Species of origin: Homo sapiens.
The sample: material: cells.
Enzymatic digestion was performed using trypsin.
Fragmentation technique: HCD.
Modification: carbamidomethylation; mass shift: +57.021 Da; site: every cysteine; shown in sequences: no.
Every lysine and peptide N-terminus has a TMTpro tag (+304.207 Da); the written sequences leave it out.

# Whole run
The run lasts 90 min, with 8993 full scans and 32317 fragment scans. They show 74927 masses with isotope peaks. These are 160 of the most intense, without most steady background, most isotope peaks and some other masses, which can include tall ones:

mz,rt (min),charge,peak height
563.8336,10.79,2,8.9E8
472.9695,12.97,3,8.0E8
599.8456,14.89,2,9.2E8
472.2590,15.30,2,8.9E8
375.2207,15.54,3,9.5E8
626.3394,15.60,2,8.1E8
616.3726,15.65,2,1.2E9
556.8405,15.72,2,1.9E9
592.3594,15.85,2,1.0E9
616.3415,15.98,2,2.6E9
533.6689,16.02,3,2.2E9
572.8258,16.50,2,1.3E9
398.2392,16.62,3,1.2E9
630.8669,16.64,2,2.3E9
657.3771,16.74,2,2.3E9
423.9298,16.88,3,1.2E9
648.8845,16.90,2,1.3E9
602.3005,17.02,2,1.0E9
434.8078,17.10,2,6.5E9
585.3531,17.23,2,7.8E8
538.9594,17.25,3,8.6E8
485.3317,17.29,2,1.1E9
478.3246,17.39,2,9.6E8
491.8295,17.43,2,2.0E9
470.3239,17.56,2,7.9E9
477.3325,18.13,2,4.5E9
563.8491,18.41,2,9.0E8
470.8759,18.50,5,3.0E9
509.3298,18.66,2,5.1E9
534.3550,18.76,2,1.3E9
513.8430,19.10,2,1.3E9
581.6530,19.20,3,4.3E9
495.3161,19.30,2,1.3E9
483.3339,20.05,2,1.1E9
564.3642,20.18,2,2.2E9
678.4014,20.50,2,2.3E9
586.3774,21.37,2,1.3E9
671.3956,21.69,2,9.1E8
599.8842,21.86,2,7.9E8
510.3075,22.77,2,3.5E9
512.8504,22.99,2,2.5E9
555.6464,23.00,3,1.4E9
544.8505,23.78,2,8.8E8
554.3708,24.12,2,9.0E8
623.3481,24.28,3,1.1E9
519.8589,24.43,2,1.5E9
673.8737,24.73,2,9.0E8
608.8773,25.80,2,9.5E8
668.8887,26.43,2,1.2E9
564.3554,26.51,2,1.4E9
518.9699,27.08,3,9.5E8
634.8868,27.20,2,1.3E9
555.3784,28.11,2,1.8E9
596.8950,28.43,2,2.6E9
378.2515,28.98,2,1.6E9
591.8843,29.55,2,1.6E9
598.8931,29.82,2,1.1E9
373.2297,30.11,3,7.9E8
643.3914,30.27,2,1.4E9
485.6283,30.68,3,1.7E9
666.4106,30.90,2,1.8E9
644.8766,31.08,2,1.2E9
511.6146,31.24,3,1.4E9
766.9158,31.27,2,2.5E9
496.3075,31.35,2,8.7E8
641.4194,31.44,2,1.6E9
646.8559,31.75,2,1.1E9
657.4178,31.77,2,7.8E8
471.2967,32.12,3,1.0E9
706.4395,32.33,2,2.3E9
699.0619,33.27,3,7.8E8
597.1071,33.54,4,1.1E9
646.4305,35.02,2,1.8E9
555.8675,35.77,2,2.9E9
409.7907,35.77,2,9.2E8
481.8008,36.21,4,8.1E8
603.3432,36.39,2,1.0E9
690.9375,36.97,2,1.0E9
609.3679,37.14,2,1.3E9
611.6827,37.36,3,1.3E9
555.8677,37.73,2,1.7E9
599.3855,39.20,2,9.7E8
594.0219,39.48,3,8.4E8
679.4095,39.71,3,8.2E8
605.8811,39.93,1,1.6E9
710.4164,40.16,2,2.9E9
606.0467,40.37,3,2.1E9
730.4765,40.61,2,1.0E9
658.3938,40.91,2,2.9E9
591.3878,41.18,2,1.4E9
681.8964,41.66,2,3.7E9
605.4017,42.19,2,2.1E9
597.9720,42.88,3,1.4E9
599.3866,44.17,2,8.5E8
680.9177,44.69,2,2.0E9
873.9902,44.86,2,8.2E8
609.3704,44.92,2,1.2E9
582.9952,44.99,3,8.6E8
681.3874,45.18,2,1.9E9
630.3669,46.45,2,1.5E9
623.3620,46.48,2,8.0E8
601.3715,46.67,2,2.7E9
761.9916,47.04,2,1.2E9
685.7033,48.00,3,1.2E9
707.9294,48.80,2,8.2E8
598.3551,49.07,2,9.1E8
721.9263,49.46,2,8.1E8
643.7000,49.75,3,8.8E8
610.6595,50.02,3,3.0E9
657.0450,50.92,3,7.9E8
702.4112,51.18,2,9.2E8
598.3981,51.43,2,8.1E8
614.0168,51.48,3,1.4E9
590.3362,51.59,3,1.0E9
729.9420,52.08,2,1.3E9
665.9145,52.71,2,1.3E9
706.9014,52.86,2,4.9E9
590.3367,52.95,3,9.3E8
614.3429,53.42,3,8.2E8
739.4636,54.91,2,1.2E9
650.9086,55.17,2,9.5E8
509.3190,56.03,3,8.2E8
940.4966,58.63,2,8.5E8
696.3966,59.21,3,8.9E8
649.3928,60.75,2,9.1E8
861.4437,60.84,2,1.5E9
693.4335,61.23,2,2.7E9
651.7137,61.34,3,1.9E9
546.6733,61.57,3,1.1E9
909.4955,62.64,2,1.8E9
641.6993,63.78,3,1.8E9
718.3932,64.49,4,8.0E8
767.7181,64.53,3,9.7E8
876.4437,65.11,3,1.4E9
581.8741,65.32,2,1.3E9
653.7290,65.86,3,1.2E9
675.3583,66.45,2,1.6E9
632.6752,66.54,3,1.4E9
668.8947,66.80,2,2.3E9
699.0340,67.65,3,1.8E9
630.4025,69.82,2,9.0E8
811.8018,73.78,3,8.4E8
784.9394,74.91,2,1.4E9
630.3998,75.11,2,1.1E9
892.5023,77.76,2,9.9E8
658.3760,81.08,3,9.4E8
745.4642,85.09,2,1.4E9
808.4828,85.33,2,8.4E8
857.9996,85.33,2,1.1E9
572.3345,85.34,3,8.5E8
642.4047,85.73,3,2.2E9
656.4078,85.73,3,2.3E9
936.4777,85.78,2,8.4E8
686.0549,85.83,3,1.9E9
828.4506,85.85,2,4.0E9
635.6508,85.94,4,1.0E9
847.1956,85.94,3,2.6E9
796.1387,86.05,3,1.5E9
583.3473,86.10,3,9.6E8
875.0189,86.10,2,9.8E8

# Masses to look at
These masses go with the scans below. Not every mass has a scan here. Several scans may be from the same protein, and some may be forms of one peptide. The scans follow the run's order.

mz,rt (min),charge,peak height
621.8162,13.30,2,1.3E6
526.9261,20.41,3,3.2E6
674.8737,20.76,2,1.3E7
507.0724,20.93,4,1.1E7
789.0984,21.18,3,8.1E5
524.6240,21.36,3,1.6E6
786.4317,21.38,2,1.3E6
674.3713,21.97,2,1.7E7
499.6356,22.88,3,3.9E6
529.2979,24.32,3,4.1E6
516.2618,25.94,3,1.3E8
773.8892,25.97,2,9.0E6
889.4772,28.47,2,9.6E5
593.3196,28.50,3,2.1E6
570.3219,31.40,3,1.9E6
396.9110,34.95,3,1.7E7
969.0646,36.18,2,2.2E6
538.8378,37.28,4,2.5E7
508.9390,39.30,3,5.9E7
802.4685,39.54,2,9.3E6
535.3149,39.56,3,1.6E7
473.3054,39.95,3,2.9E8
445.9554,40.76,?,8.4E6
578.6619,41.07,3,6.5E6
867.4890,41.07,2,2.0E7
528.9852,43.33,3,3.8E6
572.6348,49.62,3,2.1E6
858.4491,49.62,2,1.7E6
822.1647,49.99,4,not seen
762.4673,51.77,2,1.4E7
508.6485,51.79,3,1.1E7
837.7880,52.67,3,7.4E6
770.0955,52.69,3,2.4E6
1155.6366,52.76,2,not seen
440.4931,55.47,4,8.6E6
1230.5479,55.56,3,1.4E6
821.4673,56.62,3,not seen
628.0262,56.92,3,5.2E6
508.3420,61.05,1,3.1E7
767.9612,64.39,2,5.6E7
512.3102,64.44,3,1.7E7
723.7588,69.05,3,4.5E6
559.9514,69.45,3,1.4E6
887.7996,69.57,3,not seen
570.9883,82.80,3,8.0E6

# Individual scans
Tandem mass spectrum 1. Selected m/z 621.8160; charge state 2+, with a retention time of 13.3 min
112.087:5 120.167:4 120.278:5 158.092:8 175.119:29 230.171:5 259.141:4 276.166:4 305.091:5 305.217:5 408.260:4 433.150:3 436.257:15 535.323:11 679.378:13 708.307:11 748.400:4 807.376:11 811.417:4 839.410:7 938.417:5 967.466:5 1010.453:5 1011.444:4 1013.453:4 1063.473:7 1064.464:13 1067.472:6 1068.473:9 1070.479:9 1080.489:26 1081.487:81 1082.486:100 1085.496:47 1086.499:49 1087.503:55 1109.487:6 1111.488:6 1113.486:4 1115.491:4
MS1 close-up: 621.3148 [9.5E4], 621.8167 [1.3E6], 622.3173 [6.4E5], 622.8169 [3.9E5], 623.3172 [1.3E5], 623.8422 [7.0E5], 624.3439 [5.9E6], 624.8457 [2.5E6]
Explained peaks: 112.087 = R-17 immonium; 158.092 = y1-17; 175.119 = y1; 259.141 = y2-17; 276.166 = y2; 305.091 = internal SGC; 305.217 = cleaved tag; 408.260 = a1; 433.150 = internal SGCQ; 436.257 = b1; 535.323 = b2; 679.378 = b4; 708.307 = y6; 807.376 = y7; 811.417 = a5; 839.410 = b5; 967.466 = b6
Candidates:
  MVSGCQTR [0.99]

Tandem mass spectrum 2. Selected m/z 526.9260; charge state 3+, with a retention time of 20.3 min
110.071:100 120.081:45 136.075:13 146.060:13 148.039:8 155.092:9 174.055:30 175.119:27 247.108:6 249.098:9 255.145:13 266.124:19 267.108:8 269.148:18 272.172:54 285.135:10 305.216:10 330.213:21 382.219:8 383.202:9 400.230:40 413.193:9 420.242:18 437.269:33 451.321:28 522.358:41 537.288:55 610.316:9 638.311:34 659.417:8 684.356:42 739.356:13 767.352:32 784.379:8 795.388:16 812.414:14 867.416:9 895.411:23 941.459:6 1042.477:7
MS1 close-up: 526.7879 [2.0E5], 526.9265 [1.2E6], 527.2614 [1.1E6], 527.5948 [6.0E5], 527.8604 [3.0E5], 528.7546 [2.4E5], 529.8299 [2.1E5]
Explained peaks: 110.071 = H immonium; 120.081 = F immonium; 175.119 = y1; 255.145 = y2-17; 266.124 = internal HQ; 269.148 = y4^2; 272.172 = y2; 285.135 = internal FH; 305.216 = cleaved tag; 382.219 = y3-18; 383.202 = y3-17; 400.230 = y3; 413.193 = internal QFH; 420.242 = b1; 537.288 = y4; 610.316 = a2; 638.311 = b2; 684.356 = y5; 739.356 = a3; 767.352 = b3; 795.388 = y6-17; 812.414 = y6; 867.416 = a4; 895.411 = b4; 941.459 = y7; 1042.477 = b5
Candidates:
  DW(diox)EQFHQPR [0.90]

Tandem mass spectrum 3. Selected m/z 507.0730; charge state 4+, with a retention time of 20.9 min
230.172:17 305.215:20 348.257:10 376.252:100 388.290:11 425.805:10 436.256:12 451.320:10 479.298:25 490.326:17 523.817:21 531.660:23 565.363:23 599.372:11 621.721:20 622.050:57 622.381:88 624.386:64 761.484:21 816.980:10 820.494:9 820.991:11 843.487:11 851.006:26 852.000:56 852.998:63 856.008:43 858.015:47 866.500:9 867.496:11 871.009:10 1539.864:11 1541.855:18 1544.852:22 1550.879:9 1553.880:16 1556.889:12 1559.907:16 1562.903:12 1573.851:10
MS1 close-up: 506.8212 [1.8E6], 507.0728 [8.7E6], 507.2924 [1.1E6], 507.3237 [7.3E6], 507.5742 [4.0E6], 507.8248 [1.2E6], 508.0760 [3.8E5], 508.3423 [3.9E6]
Explained peaks: 305.215 = cleaved tag; 425.805 = b2^2; 451.320 = y1; 490.326 = b3^2; 523.817 = y6^2; 565.363 = y2; 624.386 = b5-17^2; 761.484 = y4
Candidates:
  KLEERPVNK [0.99]

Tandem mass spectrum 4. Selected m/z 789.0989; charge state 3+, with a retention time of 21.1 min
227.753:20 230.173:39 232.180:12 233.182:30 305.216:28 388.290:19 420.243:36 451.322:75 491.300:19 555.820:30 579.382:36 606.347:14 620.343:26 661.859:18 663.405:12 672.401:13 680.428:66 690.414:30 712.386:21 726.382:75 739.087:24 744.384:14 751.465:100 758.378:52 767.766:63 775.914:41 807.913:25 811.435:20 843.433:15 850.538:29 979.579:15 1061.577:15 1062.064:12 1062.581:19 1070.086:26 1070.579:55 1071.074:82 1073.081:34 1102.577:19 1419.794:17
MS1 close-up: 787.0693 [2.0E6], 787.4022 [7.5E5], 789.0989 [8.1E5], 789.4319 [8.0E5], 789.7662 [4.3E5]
Explained peaks: 305.216 = cleaved tag; 420.243 = b1; 451.322 = y1; 491.300 = b3^2; 555.820 = b4^2; 579.382 = y2; 620.343 = b5^2; 663.405 = y3-17; 680.428 = y3; 751.465 = y4; 758.378 = b7^2; 767.766 = precursor-64^3; 807.913 = b8^2; 843.433 = b9^2; 850.538 = y5; 979.579 = y6
Candidates:
  DKEEEM(ox)EVATQK [0.99]

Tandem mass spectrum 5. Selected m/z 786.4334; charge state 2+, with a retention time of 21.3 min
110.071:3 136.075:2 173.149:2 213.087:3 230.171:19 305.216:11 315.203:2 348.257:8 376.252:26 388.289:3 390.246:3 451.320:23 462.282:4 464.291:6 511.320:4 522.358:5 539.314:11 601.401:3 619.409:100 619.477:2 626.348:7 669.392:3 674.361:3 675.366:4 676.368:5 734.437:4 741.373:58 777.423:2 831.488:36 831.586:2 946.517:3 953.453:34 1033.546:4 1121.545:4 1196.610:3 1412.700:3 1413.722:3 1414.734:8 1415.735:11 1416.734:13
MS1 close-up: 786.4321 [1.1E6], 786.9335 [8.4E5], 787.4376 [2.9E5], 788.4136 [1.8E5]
Explained peaks: 136.075 = Y immonium; 213.087 = internal DP; 305.216 = cleaved tag; 348.257 = a1; 376.252 = b1; 451.320 = y1; 511.320 = a2; 522.358 = y2; 539.314 = b2; 601.401 = y3-18; 619.409 = y3; 626.348 = b3; 734.437 = y4; 741.373 = b4; 777.423 = precursor-18^2; 831.488 = y5; 946.517 = y6; 953.453 = b6; 1033.546 = y7; 1121.545 = b8; 1196.610 = y8
Candidates:
  AYSDPDPAK [0.99]

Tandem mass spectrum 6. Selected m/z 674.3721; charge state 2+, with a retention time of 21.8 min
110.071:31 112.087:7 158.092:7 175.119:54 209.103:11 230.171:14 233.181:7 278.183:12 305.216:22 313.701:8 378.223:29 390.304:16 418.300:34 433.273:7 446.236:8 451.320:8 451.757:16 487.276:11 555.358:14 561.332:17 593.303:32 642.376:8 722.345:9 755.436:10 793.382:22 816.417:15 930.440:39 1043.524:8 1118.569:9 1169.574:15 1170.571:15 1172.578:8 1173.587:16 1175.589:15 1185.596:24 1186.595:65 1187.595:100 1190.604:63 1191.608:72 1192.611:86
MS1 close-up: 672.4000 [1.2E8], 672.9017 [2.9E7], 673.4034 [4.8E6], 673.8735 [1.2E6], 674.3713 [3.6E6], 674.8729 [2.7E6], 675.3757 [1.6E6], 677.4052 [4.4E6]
Explained peaks: 110.071 = H immonium; 112.087 = R-17 immonium; 158.092 = y1-17; 175.119 = y1; 305.216 = cleaved tag; 378.223 = b4^2; 390.304 = a1; 418.300 = b1; 446.236 = y4; 451.757 = b5^2; 487.276 = b6^2; 555.358 = b2; 593.303 = y5; 722.345 = y6; 755.436 = b4; 793.382 = y7; 930.440 = y8
Candidates:
  LHAEFAAER [0.99]

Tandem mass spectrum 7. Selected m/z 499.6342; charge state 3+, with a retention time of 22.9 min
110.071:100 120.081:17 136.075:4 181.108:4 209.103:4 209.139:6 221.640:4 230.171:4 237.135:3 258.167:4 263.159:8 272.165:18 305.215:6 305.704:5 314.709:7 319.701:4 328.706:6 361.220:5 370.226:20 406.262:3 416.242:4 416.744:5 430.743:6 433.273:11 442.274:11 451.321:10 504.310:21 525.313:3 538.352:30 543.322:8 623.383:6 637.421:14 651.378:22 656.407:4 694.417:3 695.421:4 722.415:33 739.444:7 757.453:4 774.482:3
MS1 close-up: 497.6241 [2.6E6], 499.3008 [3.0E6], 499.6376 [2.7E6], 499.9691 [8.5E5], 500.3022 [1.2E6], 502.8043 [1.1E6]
Explained peaks: 110.071 = H immonium; 120.081 = F immonium; 181.108 = internal AH-28; 209.103 = internal AH; 209.139 = internal HV-28; 237.135 = internal HV; 305.215 = cleaved tag; 433.273 = b1; 451.321 = y1; 504.310 = b2; 538.352 = y2; 623.383 = a3; 637.421 = y3; 651.378 = b3; 694.417 = a4; 695.421 = a4+i; 722.415 = b4; 757.453 = y4-17; 774.482 = y4
Candidates:
  QAFAHVSK at M+1 [0.99]

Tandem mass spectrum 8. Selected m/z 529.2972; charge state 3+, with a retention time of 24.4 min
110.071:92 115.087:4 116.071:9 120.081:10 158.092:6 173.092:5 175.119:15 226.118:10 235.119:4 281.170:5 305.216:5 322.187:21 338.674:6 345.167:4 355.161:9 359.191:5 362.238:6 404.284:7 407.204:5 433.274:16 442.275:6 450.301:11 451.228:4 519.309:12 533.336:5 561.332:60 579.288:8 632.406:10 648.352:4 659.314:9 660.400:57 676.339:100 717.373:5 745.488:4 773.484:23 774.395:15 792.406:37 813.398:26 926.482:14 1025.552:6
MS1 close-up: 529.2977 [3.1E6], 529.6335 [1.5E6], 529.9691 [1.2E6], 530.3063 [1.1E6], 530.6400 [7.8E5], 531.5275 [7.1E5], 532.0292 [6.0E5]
Explained peaks: 110.071 = H immonium; 120.081 = F immonium; 158.092 = y1-17; 175.119 = y1; 226.118 = y3^2; 235.119 = internal HP; 305.216 = cleaved tag; 322.187 = y2; 338.674 = y5^2; 355.161 = internal PQE; 362.238 = b1; 407.204 = y6^2; 433.274 = b2; 451.228 = y3; 533.336 = a3; 561.332 = b3; 579.288 = y4; 632.406 = a4; 659.314 = y5-17; 660.400 = b4; 676.339 = y5; 745.488 = a5; 773.484 = b5; 813.398 = y6; 926.482 = y7; 1025.552 = y8
Candidates:
  GAQVIHPQEFR [0.99]

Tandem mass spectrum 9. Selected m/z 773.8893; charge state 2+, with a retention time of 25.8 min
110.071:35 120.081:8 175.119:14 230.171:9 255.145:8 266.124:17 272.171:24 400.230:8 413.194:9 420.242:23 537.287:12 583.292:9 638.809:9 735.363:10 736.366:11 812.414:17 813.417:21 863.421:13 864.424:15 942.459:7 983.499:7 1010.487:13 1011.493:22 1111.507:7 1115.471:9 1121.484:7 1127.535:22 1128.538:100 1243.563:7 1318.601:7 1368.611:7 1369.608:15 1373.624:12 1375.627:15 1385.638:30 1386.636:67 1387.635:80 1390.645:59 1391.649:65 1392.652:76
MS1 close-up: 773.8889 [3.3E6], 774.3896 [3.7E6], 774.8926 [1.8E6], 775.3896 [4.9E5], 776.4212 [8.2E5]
Relative to scan 2, the neutral mass is about 31.99 Da lighter. The peaks in common include scan 2's b1, y1, y2, y3, y4 and y6. Shifted by that mass: that scan's b3 to 735.363, b4 to 863.421, b5 to 1010.487.
Explained peaks: 110.071 = H immonium; 120.081 = F immonium; 175.119 = y1; 255.145 = y2-17; 272.171 = y2; 400.230 = y3; 413.194 = internal QFH; 420.242 = b1; 537.287 = y4; 735.363 = b3; 812.414 = y6; 863.421 = b4; 1010.487 = b5; 1127.535 = y8
Candidates:
  DWEQFHQPR [0.99]

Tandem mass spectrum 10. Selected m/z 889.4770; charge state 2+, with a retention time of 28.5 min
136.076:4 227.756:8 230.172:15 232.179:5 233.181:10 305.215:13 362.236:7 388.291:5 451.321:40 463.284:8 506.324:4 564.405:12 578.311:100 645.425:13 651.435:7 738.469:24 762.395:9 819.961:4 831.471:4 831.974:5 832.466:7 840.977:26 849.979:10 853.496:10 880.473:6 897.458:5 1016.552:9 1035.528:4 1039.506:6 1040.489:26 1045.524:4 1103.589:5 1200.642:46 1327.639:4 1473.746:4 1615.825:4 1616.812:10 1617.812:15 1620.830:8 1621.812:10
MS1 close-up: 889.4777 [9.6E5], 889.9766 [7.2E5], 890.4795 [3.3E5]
Explained peaks: 136.076 = Y immonium; 305.215 = cleaved tag; 362.236 = b1; 451.321 = y1; 463.284 = b2; 564.405 = y2; 578.311 = b3; 651.435 = y3; 738.469 = y4; 762.395 = b5; 853.496 = y5; 880.473 = precursor-18^2; 1016.552 = y6; 1040.489 = b7; 1103.589 = y7; 1200.642 = y8; 1327.639 = b10
Candidates:
  GTDPSYDSSLK [0.99]

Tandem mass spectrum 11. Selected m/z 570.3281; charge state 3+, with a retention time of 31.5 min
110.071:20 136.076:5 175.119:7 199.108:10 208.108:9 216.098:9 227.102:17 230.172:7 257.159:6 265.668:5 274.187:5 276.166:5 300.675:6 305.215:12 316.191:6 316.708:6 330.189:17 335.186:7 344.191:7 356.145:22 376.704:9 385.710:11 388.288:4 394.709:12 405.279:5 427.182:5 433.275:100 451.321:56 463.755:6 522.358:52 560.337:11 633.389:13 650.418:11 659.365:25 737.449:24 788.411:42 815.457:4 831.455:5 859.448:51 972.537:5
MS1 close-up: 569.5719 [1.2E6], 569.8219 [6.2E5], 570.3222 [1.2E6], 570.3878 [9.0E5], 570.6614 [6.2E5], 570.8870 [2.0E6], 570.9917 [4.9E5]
Explained peaks: 199.108 = internal PE-28; 216.098 = internal SQ; 227.102 = internal PE; 305.215 = cleaved tag; 356.145 = internal PEE; 405.279 = a1; 427.182 = internal PEEA; 433.275 = b1; 451.321 = y1; 522.358 = y2; 633.389 = y3-17; 650.418 = y3; 659.365 = b3; 737.449 = y4; 788.411 = b4; 831.455 = a5; 859.448 = b5; 972.537 = b6
Candidates:
  QPEEALSQAK [0.99]

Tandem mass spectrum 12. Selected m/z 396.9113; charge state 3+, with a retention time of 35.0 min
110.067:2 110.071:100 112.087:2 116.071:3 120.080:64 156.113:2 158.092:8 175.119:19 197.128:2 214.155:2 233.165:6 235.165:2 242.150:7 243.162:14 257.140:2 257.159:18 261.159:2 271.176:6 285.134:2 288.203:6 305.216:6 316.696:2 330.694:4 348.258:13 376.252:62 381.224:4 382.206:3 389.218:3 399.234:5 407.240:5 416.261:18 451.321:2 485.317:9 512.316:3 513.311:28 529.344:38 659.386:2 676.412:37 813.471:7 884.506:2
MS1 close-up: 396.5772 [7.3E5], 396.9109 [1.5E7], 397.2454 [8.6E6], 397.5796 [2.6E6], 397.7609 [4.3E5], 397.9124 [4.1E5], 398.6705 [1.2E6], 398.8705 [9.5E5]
Explained peaks: 110.071 = H immonium; 112.087 = R-17 immonium; 120.080 = F immonium; 158.092 = y1-17; 175.119 = y1; 214.155 = internal LQ-28; 233.165 = internal FL-28; 242.150 = internal LQ; 257.140 = internal HF-28; 257.159 = b2^2; 261.159 = internal FL; 271.176 = y2-17; 285.134 = internal HF; 288.203 = y2; 305.216 = cleaved tag; 330.694 = b3^2; 348.258 = a1; 376.252 = b1; 389.218 = internal FLQ; 399.234 = y3-17; 407.240 = y6^2; 416.261 = y3; 485.317 = a2; 512.316 = y4-17; 513.311 = b2; 529.344 = y4; 659.386 = y5-17; 676.412 = y5; 813.471 = y6
Candidates:
  AHFLQLR [0.99]

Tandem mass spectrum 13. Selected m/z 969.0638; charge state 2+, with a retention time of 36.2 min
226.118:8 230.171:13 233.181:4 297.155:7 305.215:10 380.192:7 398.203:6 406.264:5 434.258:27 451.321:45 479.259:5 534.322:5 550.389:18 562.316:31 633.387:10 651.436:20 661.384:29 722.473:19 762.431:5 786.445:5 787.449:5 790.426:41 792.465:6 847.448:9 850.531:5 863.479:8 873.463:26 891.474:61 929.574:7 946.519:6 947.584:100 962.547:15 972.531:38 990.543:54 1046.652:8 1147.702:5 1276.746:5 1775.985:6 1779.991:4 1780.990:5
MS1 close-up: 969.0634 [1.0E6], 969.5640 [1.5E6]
Explained peaks: 226.118 = internal PQ; 297.155 = internal PQA; 305.215 = cleaved tag; 398.203 = internal PQAT; 406.264 = a1; 434.258 = b1; 451.321 = y1; 534.322 = a2; 550.389 = y2; 562.316 = b2; 633.387 = a3; 651.436 = y3; 661.384 = b3; 722.473 = y4; 762.431 = a4; 790.426 = b4; 850.531 = y5; 863.479 = a5; 873.463 = b5-18; 891.474 = b5; 929.574 = y6-18; 947.584 = y6; 962.547 = a6; 972.531 = b6-18; 990.543 = b6; 1046.652 = y7; 1147.702 = y8; 1276.746 = y9
Candidates:
  EQVETVPQATVK [0.99]

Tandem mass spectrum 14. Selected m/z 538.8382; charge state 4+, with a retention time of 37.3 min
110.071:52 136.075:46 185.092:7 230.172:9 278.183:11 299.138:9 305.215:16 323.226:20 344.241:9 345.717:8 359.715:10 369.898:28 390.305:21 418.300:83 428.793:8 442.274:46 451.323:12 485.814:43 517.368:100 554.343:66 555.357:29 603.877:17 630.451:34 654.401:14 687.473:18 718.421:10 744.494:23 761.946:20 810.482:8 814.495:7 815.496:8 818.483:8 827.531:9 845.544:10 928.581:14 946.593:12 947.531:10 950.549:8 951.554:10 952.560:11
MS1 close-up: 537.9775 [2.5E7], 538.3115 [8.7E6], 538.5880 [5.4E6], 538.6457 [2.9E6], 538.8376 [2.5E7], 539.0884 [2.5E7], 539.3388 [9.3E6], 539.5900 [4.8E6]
Explained peaks: 136.075 = Y immonium; 305.215 = cleaved tag; 390.305 = a1; 418.300 = b1; 451.323 = y1; 517.368 = b2; 630.451 = b3; 687.473 = b4; 761.946 = y10^2; 818.483 = y11^2
Candidates:
  LVLGRLPESLRYK [0.35]
  another sequence or form [0.65]

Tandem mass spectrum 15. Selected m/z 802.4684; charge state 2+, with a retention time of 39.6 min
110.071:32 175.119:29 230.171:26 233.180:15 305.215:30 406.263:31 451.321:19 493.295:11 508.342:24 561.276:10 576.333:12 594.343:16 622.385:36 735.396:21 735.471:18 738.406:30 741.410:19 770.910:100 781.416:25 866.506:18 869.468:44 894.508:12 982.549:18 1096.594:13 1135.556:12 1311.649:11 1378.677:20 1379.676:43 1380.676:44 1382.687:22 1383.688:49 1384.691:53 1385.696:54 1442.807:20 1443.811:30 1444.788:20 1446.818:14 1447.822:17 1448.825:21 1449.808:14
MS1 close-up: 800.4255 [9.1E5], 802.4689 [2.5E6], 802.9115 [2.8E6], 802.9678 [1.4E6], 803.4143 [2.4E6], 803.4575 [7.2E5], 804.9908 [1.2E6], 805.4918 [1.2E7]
Explained peaks: 305.215 = cleaved tag; 406.263 = b1; 451.321 = y1; 493.295 = b2; 508.342 = y2; 576.333 = b3-18; 594.343 = b3; 622.385 = y3; 735.471 = y4; 741.410 = b4; 869.468 = b5; 982.549 = b6; 1096.594 = b7
Candidates:
  TSTFQINGK [0.99]

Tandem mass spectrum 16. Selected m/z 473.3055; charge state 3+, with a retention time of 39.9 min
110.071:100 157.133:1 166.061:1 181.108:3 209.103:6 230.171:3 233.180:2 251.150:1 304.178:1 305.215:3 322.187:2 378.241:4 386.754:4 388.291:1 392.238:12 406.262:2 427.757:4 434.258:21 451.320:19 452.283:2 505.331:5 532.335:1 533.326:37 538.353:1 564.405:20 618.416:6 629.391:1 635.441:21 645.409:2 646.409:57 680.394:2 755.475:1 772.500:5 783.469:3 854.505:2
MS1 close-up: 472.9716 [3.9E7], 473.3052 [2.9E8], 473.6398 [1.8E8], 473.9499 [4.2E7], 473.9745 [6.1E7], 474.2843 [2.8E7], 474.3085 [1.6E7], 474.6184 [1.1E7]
Explained peaks: 110.071 = H immonium; 181.108 = internal HA-28; 209.103 = internal HA; 251.150 = internal LH; 305.215 = cleaved tag; 322.187 = internal LHA; 378.241 = y4-17^2; 386.754 = y4^2; 392.238 = b4^2; 406.262 = a1; 427.757 = b5^2; 434.258 = b1; 451.320 = y1; 505.331 = a2; 533.326 = b2; 564.405 = y2; 618.416 = a3; 635.441 = y3; 646.409 = b3; 755.475 = y4-17; 772.500 = y4; 783.469 = b4; 854.505 = b5
Candidates:
  EVLHALK [0.99]

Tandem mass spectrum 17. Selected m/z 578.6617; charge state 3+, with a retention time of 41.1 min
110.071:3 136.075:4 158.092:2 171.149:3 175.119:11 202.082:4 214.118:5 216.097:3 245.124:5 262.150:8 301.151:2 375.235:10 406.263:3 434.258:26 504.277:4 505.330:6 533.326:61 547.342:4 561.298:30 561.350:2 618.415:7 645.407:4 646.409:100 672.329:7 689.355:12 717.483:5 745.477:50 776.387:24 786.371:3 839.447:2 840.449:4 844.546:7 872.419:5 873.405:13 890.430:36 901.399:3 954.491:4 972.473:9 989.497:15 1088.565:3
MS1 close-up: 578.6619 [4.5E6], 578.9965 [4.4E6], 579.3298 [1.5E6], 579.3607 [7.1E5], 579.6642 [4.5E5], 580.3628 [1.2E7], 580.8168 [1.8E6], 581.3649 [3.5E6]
Explained peaks: 158.092 = y1-17; 175.119 = y1; 202.082 = internal NS; 214.118 = internal VN; 216.097 = internal SQ; 245.124 = y2-17; 262.150 = y2; 301.151 = internal VNS; 375.235 = y3; 406.263 = a1; 434.258 = b1; 504.277 = y4; 505.330 = a2; 533.326 = b2; 561.298 = y5; 618.415 = a3; 646.409 = b3; 672.329 = y6-17; 689.355 = y6; 717.483 = a4; 745.477 = b4; 776.387 = y7; 844.546 = b5; 872.419 = y8-18; 873.405 = y8-17; 890.430 = y8; 972.473 = y9-17; 989.497 = y9; 1088.565 = y10
Candidates:
  EVLVVNSQGEISR [0.99]

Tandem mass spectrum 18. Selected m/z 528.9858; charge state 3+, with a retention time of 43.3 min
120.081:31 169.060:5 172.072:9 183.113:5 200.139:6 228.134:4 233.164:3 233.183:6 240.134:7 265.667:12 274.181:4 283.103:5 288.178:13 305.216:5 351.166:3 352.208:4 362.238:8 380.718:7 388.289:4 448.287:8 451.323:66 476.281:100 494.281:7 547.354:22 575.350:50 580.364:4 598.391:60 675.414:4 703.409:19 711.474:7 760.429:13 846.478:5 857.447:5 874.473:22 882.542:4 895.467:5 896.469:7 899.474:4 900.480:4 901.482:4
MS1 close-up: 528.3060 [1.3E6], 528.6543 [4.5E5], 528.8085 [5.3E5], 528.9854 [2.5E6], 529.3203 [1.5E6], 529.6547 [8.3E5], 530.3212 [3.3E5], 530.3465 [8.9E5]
Explained peaks: 120.081 = F immonium; 172.072 = internal GN; 200.139 = internal VQ-28; 228.134 = internal VQ; 305.216 = cleaved tag; 362.238 = b1; 448.287 = a2; 451.323 = y1; 476.281 = b2; 547.354 = a3; 575.350 = b3; 598.391 = y2; 675.414 = a4; 703.409 = b4; 711.474 = y3; 760.429 = b5; 846.478 = a6; 857.447 = b6-17; 874.473 = b6; 882.542 = y5
Candidates:
  GNVQGNLFK [0.99]

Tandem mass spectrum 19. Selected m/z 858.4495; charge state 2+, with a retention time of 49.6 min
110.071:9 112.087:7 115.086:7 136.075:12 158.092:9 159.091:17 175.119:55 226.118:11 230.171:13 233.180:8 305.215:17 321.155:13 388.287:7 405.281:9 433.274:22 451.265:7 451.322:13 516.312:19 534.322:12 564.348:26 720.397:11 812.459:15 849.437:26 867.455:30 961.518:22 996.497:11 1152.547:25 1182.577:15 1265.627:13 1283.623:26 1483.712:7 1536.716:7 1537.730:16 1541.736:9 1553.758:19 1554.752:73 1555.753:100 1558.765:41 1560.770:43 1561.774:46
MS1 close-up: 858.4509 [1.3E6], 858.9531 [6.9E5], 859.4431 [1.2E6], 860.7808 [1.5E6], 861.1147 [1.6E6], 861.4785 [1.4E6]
Explained peaks: 112.087 = R-17 immonium; 136.075 = Y immonium; 158.092 = y1-17; 159.091 = W immonium; 175.119 = y1; 305.215 = cleaved tag; 321.155 = y2-17; 405.281 = a1; 433.274 = b1; 451.265 = y3; 516.312 = b2-18; 534.322 = b2; 564.348 = y4; 720.397 = b3; 849.437 = b4; 867.455 = y7; 996.497 = y8; 1152.547 = b7; 1182.577 = y9; 1265.627 = b8; 1283.623 = y10
Candidates:
  QTWESSEILYR [0.99]

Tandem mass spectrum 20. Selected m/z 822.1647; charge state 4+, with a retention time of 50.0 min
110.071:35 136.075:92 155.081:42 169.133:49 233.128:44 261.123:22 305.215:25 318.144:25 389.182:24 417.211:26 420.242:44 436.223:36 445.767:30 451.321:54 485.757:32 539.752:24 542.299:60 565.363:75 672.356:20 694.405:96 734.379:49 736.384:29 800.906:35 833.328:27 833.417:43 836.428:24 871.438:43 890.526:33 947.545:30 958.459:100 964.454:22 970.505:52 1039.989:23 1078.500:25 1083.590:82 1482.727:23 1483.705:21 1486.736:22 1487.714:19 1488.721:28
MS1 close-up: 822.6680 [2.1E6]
Explained peaks: 110.071 = H immonium; 136.075 = Y immonium; 155.081 = internal GP; 233.128 = internal PY-28; 261.123 = internal PY; 305.215 = cleaved tag; 318.144 = internal PYG; 389.182 = internal PYQ; 417.211 = internal YGPV; 436.223 = b4^2; 445.767 = y5^2; 451.321 = y1; 485.757 = b5^2; 542.299 = b6^2; 565.363 = y2; 672.356 = b8^2; 694.405 = y3; 734.379 = b3; 736.384 = b9^2; 800.906 = b10^2; 836.428 = b11^2; 871.438 = b4; 890.526 = y5; 947.545 = y6; 958.459 = b13^2; 970.505 = b5; 1039.989 = b14^2; 1083.590 = b6
Candidates:
  EYHHVLPYQEAEDYPYGPVENK [0.99]

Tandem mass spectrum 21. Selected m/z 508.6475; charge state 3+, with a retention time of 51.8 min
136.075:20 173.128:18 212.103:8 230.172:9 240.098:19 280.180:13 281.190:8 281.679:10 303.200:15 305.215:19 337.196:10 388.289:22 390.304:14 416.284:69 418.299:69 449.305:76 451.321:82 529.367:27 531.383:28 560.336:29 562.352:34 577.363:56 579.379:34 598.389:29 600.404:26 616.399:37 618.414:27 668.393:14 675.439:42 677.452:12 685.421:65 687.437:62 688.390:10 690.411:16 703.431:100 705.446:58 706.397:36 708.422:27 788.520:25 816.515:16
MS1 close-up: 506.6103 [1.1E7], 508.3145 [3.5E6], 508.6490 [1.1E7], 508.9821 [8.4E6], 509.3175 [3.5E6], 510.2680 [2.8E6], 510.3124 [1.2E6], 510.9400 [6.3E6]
Explained peaks: 281.679 = y2-17^2; 305.215 = cleaved tag; 390.304 = a1; 418.299 = b1; 451.321 = y1; 562.352 = y2-17; 579.379 = y2; 598.389 = b3-18; 616.399 = b3; 675.439 = a4; 685.421 = b4-18; 690.411 = y3-18; 703.431 = b4; 708.422 = y3; 788.520 = a5; 816.515 = b5
Candidates:
  LTPSLEQK [0.90]

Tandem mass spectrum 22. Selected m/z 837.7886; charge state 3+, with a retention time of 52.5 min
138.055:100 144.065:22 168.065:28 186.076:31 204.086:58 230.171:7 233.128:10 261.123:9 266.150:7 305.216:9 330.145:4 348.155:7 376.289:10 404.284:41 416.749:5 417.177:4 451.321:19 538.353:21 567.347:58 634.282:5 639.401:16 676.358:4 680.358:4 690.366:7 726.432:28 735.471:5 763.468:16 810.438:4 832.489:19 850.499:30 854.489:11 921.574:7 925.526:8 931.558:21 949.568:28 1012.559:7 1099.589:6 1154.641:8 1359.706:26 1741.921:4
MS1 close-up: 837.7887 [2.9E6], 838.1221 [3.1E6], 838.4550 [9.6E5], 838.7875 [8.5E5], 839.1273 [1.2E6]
Explained peaks: 138.055 = HexNAc fragment oxonium; 144.065 = HexNAc fragment oxonium; 168.065 = HexNAc-2H2O oxonium; 186.076 = HexNAc-H2O oxonium; 204.086 = HexNAc oxonium; 233.128 = internal YP-28; 261.123 = internal YP; 305.216 = cleaved tag; 330.145 = internal PYS-18; 348.155 = internal PYS; 376.289 = a1; 404.284 = b1; 451.321 = y1; 538.353 = y2; 567.347 = b2; 634.282 = internal PYSSAQ; 639.401 = y3; 680.358 = y10^2; 726.432 = y4; 735.471 = a4; 763.468 = b4; 832.489 = b5-18; 850.499 = b5; 854.489 = y5; 921.574 = a6; 925.526 = y6; 931.558 = b6-18; 949.568 = b6; 1012.559 = y7; 1099.589 = y8; 1154.641 = Y0^2; 1359.706 = y10; 1741.921 = y14
Candidates:
  VYPVSVPYSSAQSTSK plus O-linked sugar of composition HexNAc1 (+203.079 Da), site not determined [0.90]

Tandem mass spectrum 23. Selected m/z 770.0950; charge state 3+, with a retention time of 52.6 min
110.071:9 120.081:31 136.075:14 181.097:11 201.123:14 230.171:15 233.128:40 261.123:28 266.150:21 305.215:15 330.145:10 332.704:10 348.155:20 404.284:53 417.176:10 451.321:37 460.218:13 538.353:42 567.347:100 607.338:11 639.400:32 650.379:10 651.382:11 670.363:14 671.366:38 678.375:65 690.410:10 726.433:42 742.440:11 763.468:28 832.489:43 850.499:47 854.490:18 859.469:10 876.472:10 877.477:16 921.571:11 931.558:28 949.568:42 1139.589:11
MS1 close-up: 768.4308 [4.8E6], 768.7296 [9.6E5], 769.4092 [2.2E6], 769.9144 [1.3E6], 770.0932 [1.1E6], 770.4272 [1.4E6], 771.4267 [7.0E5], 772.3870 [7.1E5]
Explained peaks: 136.075 = Y immonium; 233.128 = internal YP-28; 261.123 = internal YP; 305.215 = cleaved tag; 330.145 = internal PYS-18; 348.155 = internal PYS; 404.284 = b1; 451.321 = y1; 538.353 = y2; 567.347 = b2; 639.400 = y3; 726.433 = y4; 763.468 = b4; 832.489 = b5-18; 850.499 = b5; 854.490 = y5; 921.571 = a6; 931.558 = b6-18; 949.568 = b6
Candidates:
  VYPVSVPYSSAQSTSK [0.99]

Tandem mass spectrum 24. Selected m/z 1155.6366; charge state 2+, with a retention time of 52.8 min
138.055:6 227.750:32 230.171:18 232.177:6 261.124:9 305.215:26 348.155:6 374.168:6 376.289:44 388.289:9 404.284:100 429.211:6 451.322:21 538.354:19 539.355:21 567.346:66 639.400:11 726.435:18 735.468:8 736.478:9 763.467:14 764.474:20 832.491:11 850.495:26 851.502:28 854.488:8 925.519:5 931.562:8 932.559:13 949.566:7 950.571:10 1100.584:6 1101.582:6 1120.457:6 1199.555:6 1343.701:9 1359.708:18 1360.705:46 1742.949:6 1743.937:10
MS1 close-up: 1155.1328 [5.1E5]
Explained peaks: 261.124 = internal YP; 305.215 = cleaved tag; 348.155 = internal PYS; 374.168 = internal SSAQ; 376.289 = a1; 404.284 = b1; 451.322 = y1; 538.354 = y2; 539.355 = a2; 567.346 = b2; 639.400 = y3; 726.435 = y4; 735.468 = a4; 736.478 = a4+i; 763.467 = b4; 764.474 = b4+i; 832.491 = b5-18; 850.495 = b5; 851.502 = b5+i; 854.488 = y5; 925.519 = y6; 931.562 = b6-18; 932.559 = b6-18+i; 949.566 = b6; 950.571 = b6+i; 1359.708 = y10; 1360.705 = y10+i
Candidates:
  VYPVSVPYSSAQSTSK at M+2 [0.98]

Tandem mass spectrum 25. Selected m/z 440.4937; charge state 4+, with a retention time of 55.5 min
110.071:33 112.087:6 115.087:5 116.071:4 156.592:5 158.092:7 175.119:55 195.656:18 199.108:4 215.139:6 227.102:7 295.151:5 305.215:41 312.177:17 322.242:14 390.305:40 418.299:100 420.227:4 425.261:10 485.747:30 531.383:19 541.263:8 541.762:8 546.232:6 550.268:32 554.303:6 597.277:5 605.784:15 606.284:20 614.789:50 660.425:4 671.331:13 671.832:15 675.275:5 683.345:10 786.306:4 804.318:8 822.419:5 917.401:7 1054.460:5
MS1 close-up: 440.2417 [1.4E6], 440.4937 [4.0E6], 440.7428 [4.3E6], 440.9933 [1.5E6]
Explained peaks: 110.071 = H immonium; 112.087 = R-17 immonium; 156.592 = y2^2; 158.092 = y1-17; 175.119 = y1; 295.151 = y2-17; 305.215 = cleaved tag; 312.177 = y2; 390.305 = a1; 418.299 = b1; 420.227 = y6^2; 425.261 = y3; 485.747 = y7^2; 531.383 = b2; 541.263 = y8-18^2; 541.762 = y8-18^2+i; 546.232 = internal EEMR; 550.268 = y8^2; 554.303 = y4; 605.784 = y9-18^2; 606.284 = y9-18^2+i; 614.789 = y9^2; 660.425 = b3; 671.331 = y10^2; 671.832 = y10^2+i; 683.345 = y5; 822.419 = y6-17
Candidates:
  ILEEMREEIHR [0.99]

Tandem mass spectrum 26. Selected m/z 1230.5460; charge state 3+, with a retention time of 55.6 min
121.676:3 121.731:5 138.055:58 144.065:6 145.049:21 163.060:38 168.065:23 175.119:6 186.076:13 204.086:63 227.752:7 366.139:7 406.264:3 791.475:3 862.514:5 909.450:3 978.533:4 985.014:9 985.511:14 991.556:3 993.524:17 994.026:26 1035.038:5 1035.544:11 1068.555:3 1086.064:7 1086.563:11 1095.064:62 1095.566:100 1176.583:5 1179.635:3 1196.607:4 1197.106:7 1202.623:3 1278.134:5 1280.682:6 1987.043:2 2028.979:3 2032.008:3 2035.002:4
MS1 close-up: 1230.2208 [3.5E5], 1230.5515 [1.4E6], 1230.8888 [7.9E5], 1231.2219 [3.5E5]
Explained peaks: 138.055 = HexNAc fragment oxonium; 144.065 = HexNAc fragment oxonium; 168.065 = HexNAc-2H2O oxonium; 175.119 = y1; 186.076 = HexNAc-H2O oxonium; 204.086 = HexNAc oxonium; 366.139 = HexHexNAc oxonium; 406.264 = b1; 791.475 = y6; 862.514 = y7; 991.556 = y8; 993.524 = Y0^2; 994.026 = Y0^2+i; 1095.064 = Y1^2; 1095.566 = Y1^2+i; 1179.635 = y10; 1196.607 = Y2^2; 1197.106 = Y2^2+i; 1280.682 = y11
Candidates:
  TAN(HexNAc2Hex8)DTSTEAYNLLLR at M+1 [0.90]

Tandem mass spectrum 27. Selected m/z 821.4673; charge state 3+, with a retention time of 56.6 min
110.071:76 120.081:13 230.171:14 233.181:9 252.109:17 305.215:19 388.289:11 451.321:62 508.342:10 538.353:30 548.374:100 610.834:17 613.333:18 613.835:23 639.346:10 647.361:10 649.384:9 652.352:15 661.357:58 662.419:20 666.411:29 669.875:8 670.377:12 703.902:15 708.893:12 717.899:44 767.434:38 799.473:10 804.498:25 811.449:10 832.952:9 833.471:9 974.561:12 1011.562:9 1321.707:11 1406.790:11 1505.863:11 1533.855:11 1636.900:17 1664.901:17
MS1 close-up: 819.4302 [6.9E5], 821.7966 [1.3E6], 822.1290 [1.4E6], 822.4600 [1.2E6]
Explained peaks: 110.071 = H immonium; 305.215 = cleaved tag; 451.321 = y1; 508.342 = y2; 613.333 = b9^2; 613.835 = b9^2+i; 661.357 = b10-17^2; 669.875 = b10^2; 670.377 = b10^2+i; 717.899 = b11-17^2; 811.449 = y5; 974.561 = b7; 1011.562 = y7
Candidates:
  VVGTQNAHNLISISTDGK [0.85]
  another sequence or form [0.15]

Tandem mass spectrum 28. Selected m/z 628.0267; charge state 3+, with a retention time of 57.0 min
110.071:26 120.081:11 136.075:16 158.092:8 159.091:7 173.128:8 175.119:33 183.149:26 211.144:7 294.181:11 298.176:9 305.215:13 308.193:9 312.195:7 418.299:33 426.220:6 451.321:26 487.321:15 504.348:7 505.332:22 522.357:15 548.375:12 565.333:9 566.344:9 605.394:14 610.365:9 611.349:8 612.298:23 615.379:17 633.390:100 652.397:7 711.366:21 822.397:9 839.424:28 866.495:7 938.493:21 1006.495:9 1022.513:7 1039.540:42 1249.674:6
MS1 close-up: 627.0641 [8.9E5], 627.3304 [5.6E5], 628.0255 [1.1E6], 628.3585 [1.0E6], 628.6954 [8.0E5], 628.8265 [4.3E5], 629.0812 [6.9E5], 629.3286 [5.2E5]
Explained peaks: 110.071 = H immonium; 158.092 = y1-17; 159.091 = W immonium; 175.119 = y1; 183.149 = internal PI-28; 211.144 = internal PI; 305.215 = cleaved tag; 418.299 = b1; 426.220 = y3; 487.321 = b2-18; 505.332 = b2; 605.394 = a3; 612.298 = y4; 615.379 = b3-18; 633.390 = b3; 711.366 = y5; 822.397 = y6-17; 839.424 = y6; 938.493 = y7; 1022.513 = y8-17; 1039.540 = y8; 1249.674 = y10
Candidates:
  LSQPITVQVWNHR [0.99]

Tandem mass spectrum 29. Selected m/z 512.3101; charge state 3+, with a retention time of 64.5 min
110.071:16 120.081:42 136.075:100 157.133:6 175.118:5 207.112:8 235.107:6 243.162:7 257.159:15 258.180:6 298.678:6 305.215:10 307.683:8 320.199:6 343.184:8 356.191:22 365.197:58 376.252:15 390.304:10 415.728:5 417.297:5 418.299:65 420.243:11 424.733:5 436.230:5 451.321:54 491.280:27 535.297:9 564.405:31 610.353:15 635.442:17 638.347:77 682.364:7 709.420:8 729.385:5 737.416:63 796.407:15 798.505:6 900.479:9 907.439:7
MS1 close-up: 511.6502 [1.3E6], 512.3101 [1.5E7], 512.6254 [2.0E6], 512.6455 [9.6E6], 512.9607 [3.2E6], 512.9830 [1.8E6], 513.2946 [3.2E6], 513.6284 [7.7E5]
Explained peaks: 120.081 = F immonium; 136.075 = Y immonium; 207.112 = internal YA-28; 235.107 = internal YA; 305.215 = cleaved tag; 420.243 = b1; 451.321 = y1; 491.280 = b2; 564.405 = y2; 610.353 = a3; 635.442 = y3; 638.347 = b3; 709.420 = a4; 737.416 = b4; 798.505 = y4; 900.479 = b5
Candidates:
  DAFVYAIK [0.99]
Probably mixed in: LPPQNFVNFR, charge 3, m/z 512.63; its peaks: 175.118 = y1; 436.230 = y3; 535.297 = y4; 682.364 = y5; 796.407 = y6

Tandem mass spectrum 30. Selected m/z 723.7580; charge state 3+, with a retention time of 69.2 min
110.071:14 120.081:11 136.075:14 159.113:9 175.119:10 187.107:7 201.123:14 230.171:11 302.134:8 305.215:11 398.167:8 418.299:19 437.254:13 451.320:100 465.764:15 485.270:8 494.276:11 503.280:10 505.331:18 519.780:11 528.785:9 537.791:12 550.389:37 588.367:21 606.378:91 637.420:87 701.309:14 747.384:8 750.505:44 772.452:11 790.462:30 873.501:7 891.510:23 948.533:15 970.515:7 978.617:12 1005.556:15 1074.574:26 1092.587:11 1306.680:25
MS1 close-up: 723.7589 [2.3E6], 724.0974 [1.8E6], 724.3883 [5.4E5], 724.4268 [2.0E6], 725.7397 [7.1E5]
Explained peaks: 159.113 = internal SV-28; 187.107 = internal SV; 201.123 = internal IS; 302.134 = internal SVD; 305.215 = cleaved tag; 418.299 = b1; 451.320 = y1; 505.331 = b2; 550.389 = y2; 588.367 = b3-18; 606.378 = b3; 637.420 = y3; 750.505 = y4; 772.452 = b5-18; 790.462 = b5; 873.501 = b6-18; 891.510 = b6; 948.533 = b7; 978.617 = y6; 1005.556 = b8; 1074.574 = b9-18; 1092.587 = b9; 1306.680 = b11
Candidates:
  LSTPSTGGSVDIISVK [0.99]

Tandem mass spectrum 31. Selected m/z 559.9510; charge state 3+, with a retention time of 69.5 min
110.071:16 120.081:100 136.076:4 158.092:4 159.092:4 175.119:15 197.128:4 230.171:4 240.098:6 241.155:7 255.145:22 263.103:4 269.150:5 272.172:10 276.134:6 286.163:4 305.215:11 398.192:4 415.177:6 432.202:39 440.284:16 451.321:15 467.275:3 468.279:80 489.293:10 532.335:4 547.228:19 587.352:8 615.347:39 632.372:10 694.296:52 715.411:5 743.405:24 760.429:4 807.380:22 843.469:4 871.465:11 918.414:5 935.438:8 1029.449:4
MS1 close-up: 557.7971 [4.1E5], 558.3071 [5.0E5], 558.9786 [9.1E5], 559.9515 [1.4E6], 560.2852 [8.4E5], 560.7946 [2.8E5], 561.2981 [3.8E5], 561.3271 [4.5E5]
Explained peaks: 120.081 = F immonium; 136.076 = Y immonium; 158.092 = y1-17; 175.119 = y1; 255.145 = y2-17; 263.103 = internal FD; 272.172 = y2; 276.134 = internal FQ; 305.215 = cleaved tag; 415.177 = y3-17; 432.202 = y3; 440.284 = a1; 468.279 = b1; 547.228 = y4; 587.352 = a2; 615.347 = b2; 694.296 = y5; 715.411 = a3; 743.405 = b3; 807.380 = y6; 843.469 = a4; 871.465 = b4; 918.414 = y7-17; 935.438 = y7
Candidates:
  YFQQIFDCPR [0.99]

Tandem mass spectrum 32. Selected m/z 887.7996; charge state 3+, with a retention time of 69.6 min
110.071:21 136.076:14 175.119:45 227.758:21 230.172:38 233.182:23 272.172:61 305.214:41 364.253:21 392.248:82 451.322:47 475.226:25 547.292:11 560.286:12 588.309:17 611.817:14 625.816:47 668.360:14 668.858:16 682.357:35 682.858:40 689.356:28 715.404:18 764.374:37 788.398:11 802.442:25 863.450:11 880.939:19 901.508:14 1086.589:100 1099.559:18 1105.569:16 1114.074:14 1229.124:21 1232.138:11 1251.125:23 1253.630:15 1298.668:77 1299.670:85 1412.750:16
Explained peaks: nothing assigned
Candidates: no reliable match

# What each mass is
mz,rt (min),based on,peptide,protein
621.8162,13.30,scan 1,MVSGCQTR,LRRC47
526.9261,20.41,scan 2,DW(diox)EQFHQPR,DCTPP1
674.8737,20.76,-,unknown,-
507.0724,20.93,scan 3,KLEERPVNK,BPTF
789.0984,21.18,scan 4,DKEEEM(ox)EVATQK,CDC42BPB
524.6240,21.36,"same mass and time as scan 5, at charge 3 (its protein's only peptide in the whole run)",AYSDPDPAK,NKX2-5 (rests on one peptide)
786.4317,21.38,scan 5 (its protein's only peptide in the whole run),AYSDPDPAK,NKX2-5 (rests on one peptide)
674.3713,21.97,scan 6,LHAEFAAER,DCTPP1
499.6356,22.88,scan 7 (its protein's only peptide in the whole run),QAFAHVSK at M+1,MAIP1 (rests on one peptide)
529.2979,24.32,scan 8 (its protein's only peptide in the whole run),GAQVIHPQEFR,DNAAF3 (or a close relative) (rests on one peptide)
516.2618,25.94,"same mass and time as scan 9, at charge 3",DWEQFHQPR,DCTPP1
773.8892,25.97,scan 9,DWEQFHQPR,DCTPP1
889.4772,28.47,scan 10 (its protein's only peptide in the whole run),GTDPSYDSSLK,RC3H1 (rests on one peptide)
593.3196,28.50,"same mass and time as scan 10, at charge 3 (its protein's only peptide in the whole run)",GTDPSYDSSLK,RC3H1 (rests on one peptide)
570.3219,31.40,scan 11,QPEEALSQAK,NSD3
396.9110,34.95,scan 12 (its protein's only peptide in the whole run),AHFLQLR,RIOX2 (rests on one peptide)
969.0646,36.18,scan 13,EQVETVPQATVK,NSD3
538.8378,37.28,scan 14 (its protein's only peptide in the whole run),LVLGRLPESLRYK (only a guess),"TSC2, if the peptide is right (rests on one peptide)"
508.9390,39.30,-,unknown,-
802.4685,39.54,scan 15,TSTFQINGK,BPTF
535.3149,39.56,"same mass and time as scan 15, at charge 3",TSTFQINGK,BPTF
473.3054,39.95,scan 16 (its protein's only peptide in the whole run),EVLHALK,MAIP1 (rests on one peptide)
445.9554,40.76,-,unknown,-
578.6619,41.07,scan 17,EVLVVNSQGEISR,BPTF
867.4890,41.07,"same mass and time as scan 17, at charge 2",EVLVVNSQGEISR,BPTF
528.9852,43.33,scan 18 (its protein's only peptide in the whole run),GNVQGNLFK,PLEK2 (rests on one peptide)
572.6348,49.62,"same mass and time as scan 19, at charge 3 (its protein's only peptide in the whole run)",QTWESSEILYR,PDZD8 (rests on one peptide)
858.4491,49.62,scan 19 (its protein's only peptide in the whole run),QTWESSEILYR,PDZD8 (rests on one peptide)
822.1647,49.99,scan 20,EYHHVLPYQEAEDYPYGPVENK,BPTF
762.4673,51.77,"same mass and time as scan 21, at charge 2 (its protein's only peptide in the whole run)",LTPSLEQK,PLEKHG2 (rests on one peptide)
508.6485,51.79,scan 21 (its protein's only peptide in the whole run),LTPSLEQK,PLEKHG2 (rests on one peptide)
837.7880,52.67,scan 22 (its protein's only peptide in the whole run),VYPVSVPYSSAQSTSK + O-linked sugar of composition HexNAc1 (+203.079 Da) (site open),TAB1 (rests on one peptide)
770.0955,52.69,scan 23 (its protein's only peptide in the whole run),VYPVSVPYSSAQSTSK,TAB1 (rests on one peptide)
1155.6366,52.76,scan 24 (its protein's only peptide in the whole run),VYPVSVPYSSAQSTSK at M+2,TAB1 (rests on one peptide)
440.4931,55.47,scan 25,ILEEMREEIHR,BPTF
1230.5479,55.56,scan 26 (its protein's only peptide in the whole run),TAN(HexNAc2Hex8)DTSTEAYNLLLR at M+1,LAMC1 (rests on one peptide)
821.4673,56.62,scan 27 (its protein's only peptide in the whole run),VVGTQNAHNLISISTDGK,DYNC1I2 (rests on one peptide)
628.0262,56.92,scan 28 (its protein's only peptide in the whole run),LSQPITVQVWNHR,CAPN5 (rests on one peptide)
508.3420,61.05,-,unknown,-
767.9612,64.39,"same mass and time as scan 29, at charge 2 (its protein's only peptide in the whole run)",DAFVYAIK,TM9SF3 (rests on one peptide)
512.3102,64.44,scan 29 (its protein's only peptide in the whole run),DAFVYAIK,TM9SF3 (rests on one peptide)
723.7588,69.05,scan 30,LSTPSTGGSVDIISVK,BPTF
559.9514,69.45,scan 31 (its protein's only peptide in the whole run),YFQQIFDCPR,SMARCD3 (rests on one peptide)
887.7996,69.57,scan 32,unknown,-
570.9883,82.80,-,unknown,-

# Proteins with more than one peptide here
- Scans 2, 6 and 9: 2 peptides of dCTP pyrophosphatase 1 (DCTPP1, Q9H773). These scans cover residues 37-54 of its 170 residues.
- Scans 3, 15, 17, 20, 25 and 30: 6 peptides of Nucleosome-remodeling factor subunit BPTF (BPTF, Q12830). These scans cover residues 339-360, 519-529, 811-823, 1492-1500, 1528-1536 and 1761-1776 of its 3046 residues.
- Scans 7 and 16: 2 peptides of m-AAA protease-interacting protein 1, mitochondrial (MAIP1, Q8WWC4). These scans cover residues 150-157 and 174-180 of its 291 residues.
- Scans 11 and 13: 2 peptides of Histone-lysine N-methyltransferase NSD3 (NSD3, Q9BZ95). These scans cover residues 398-407 and 602-613 of its 1437 residues.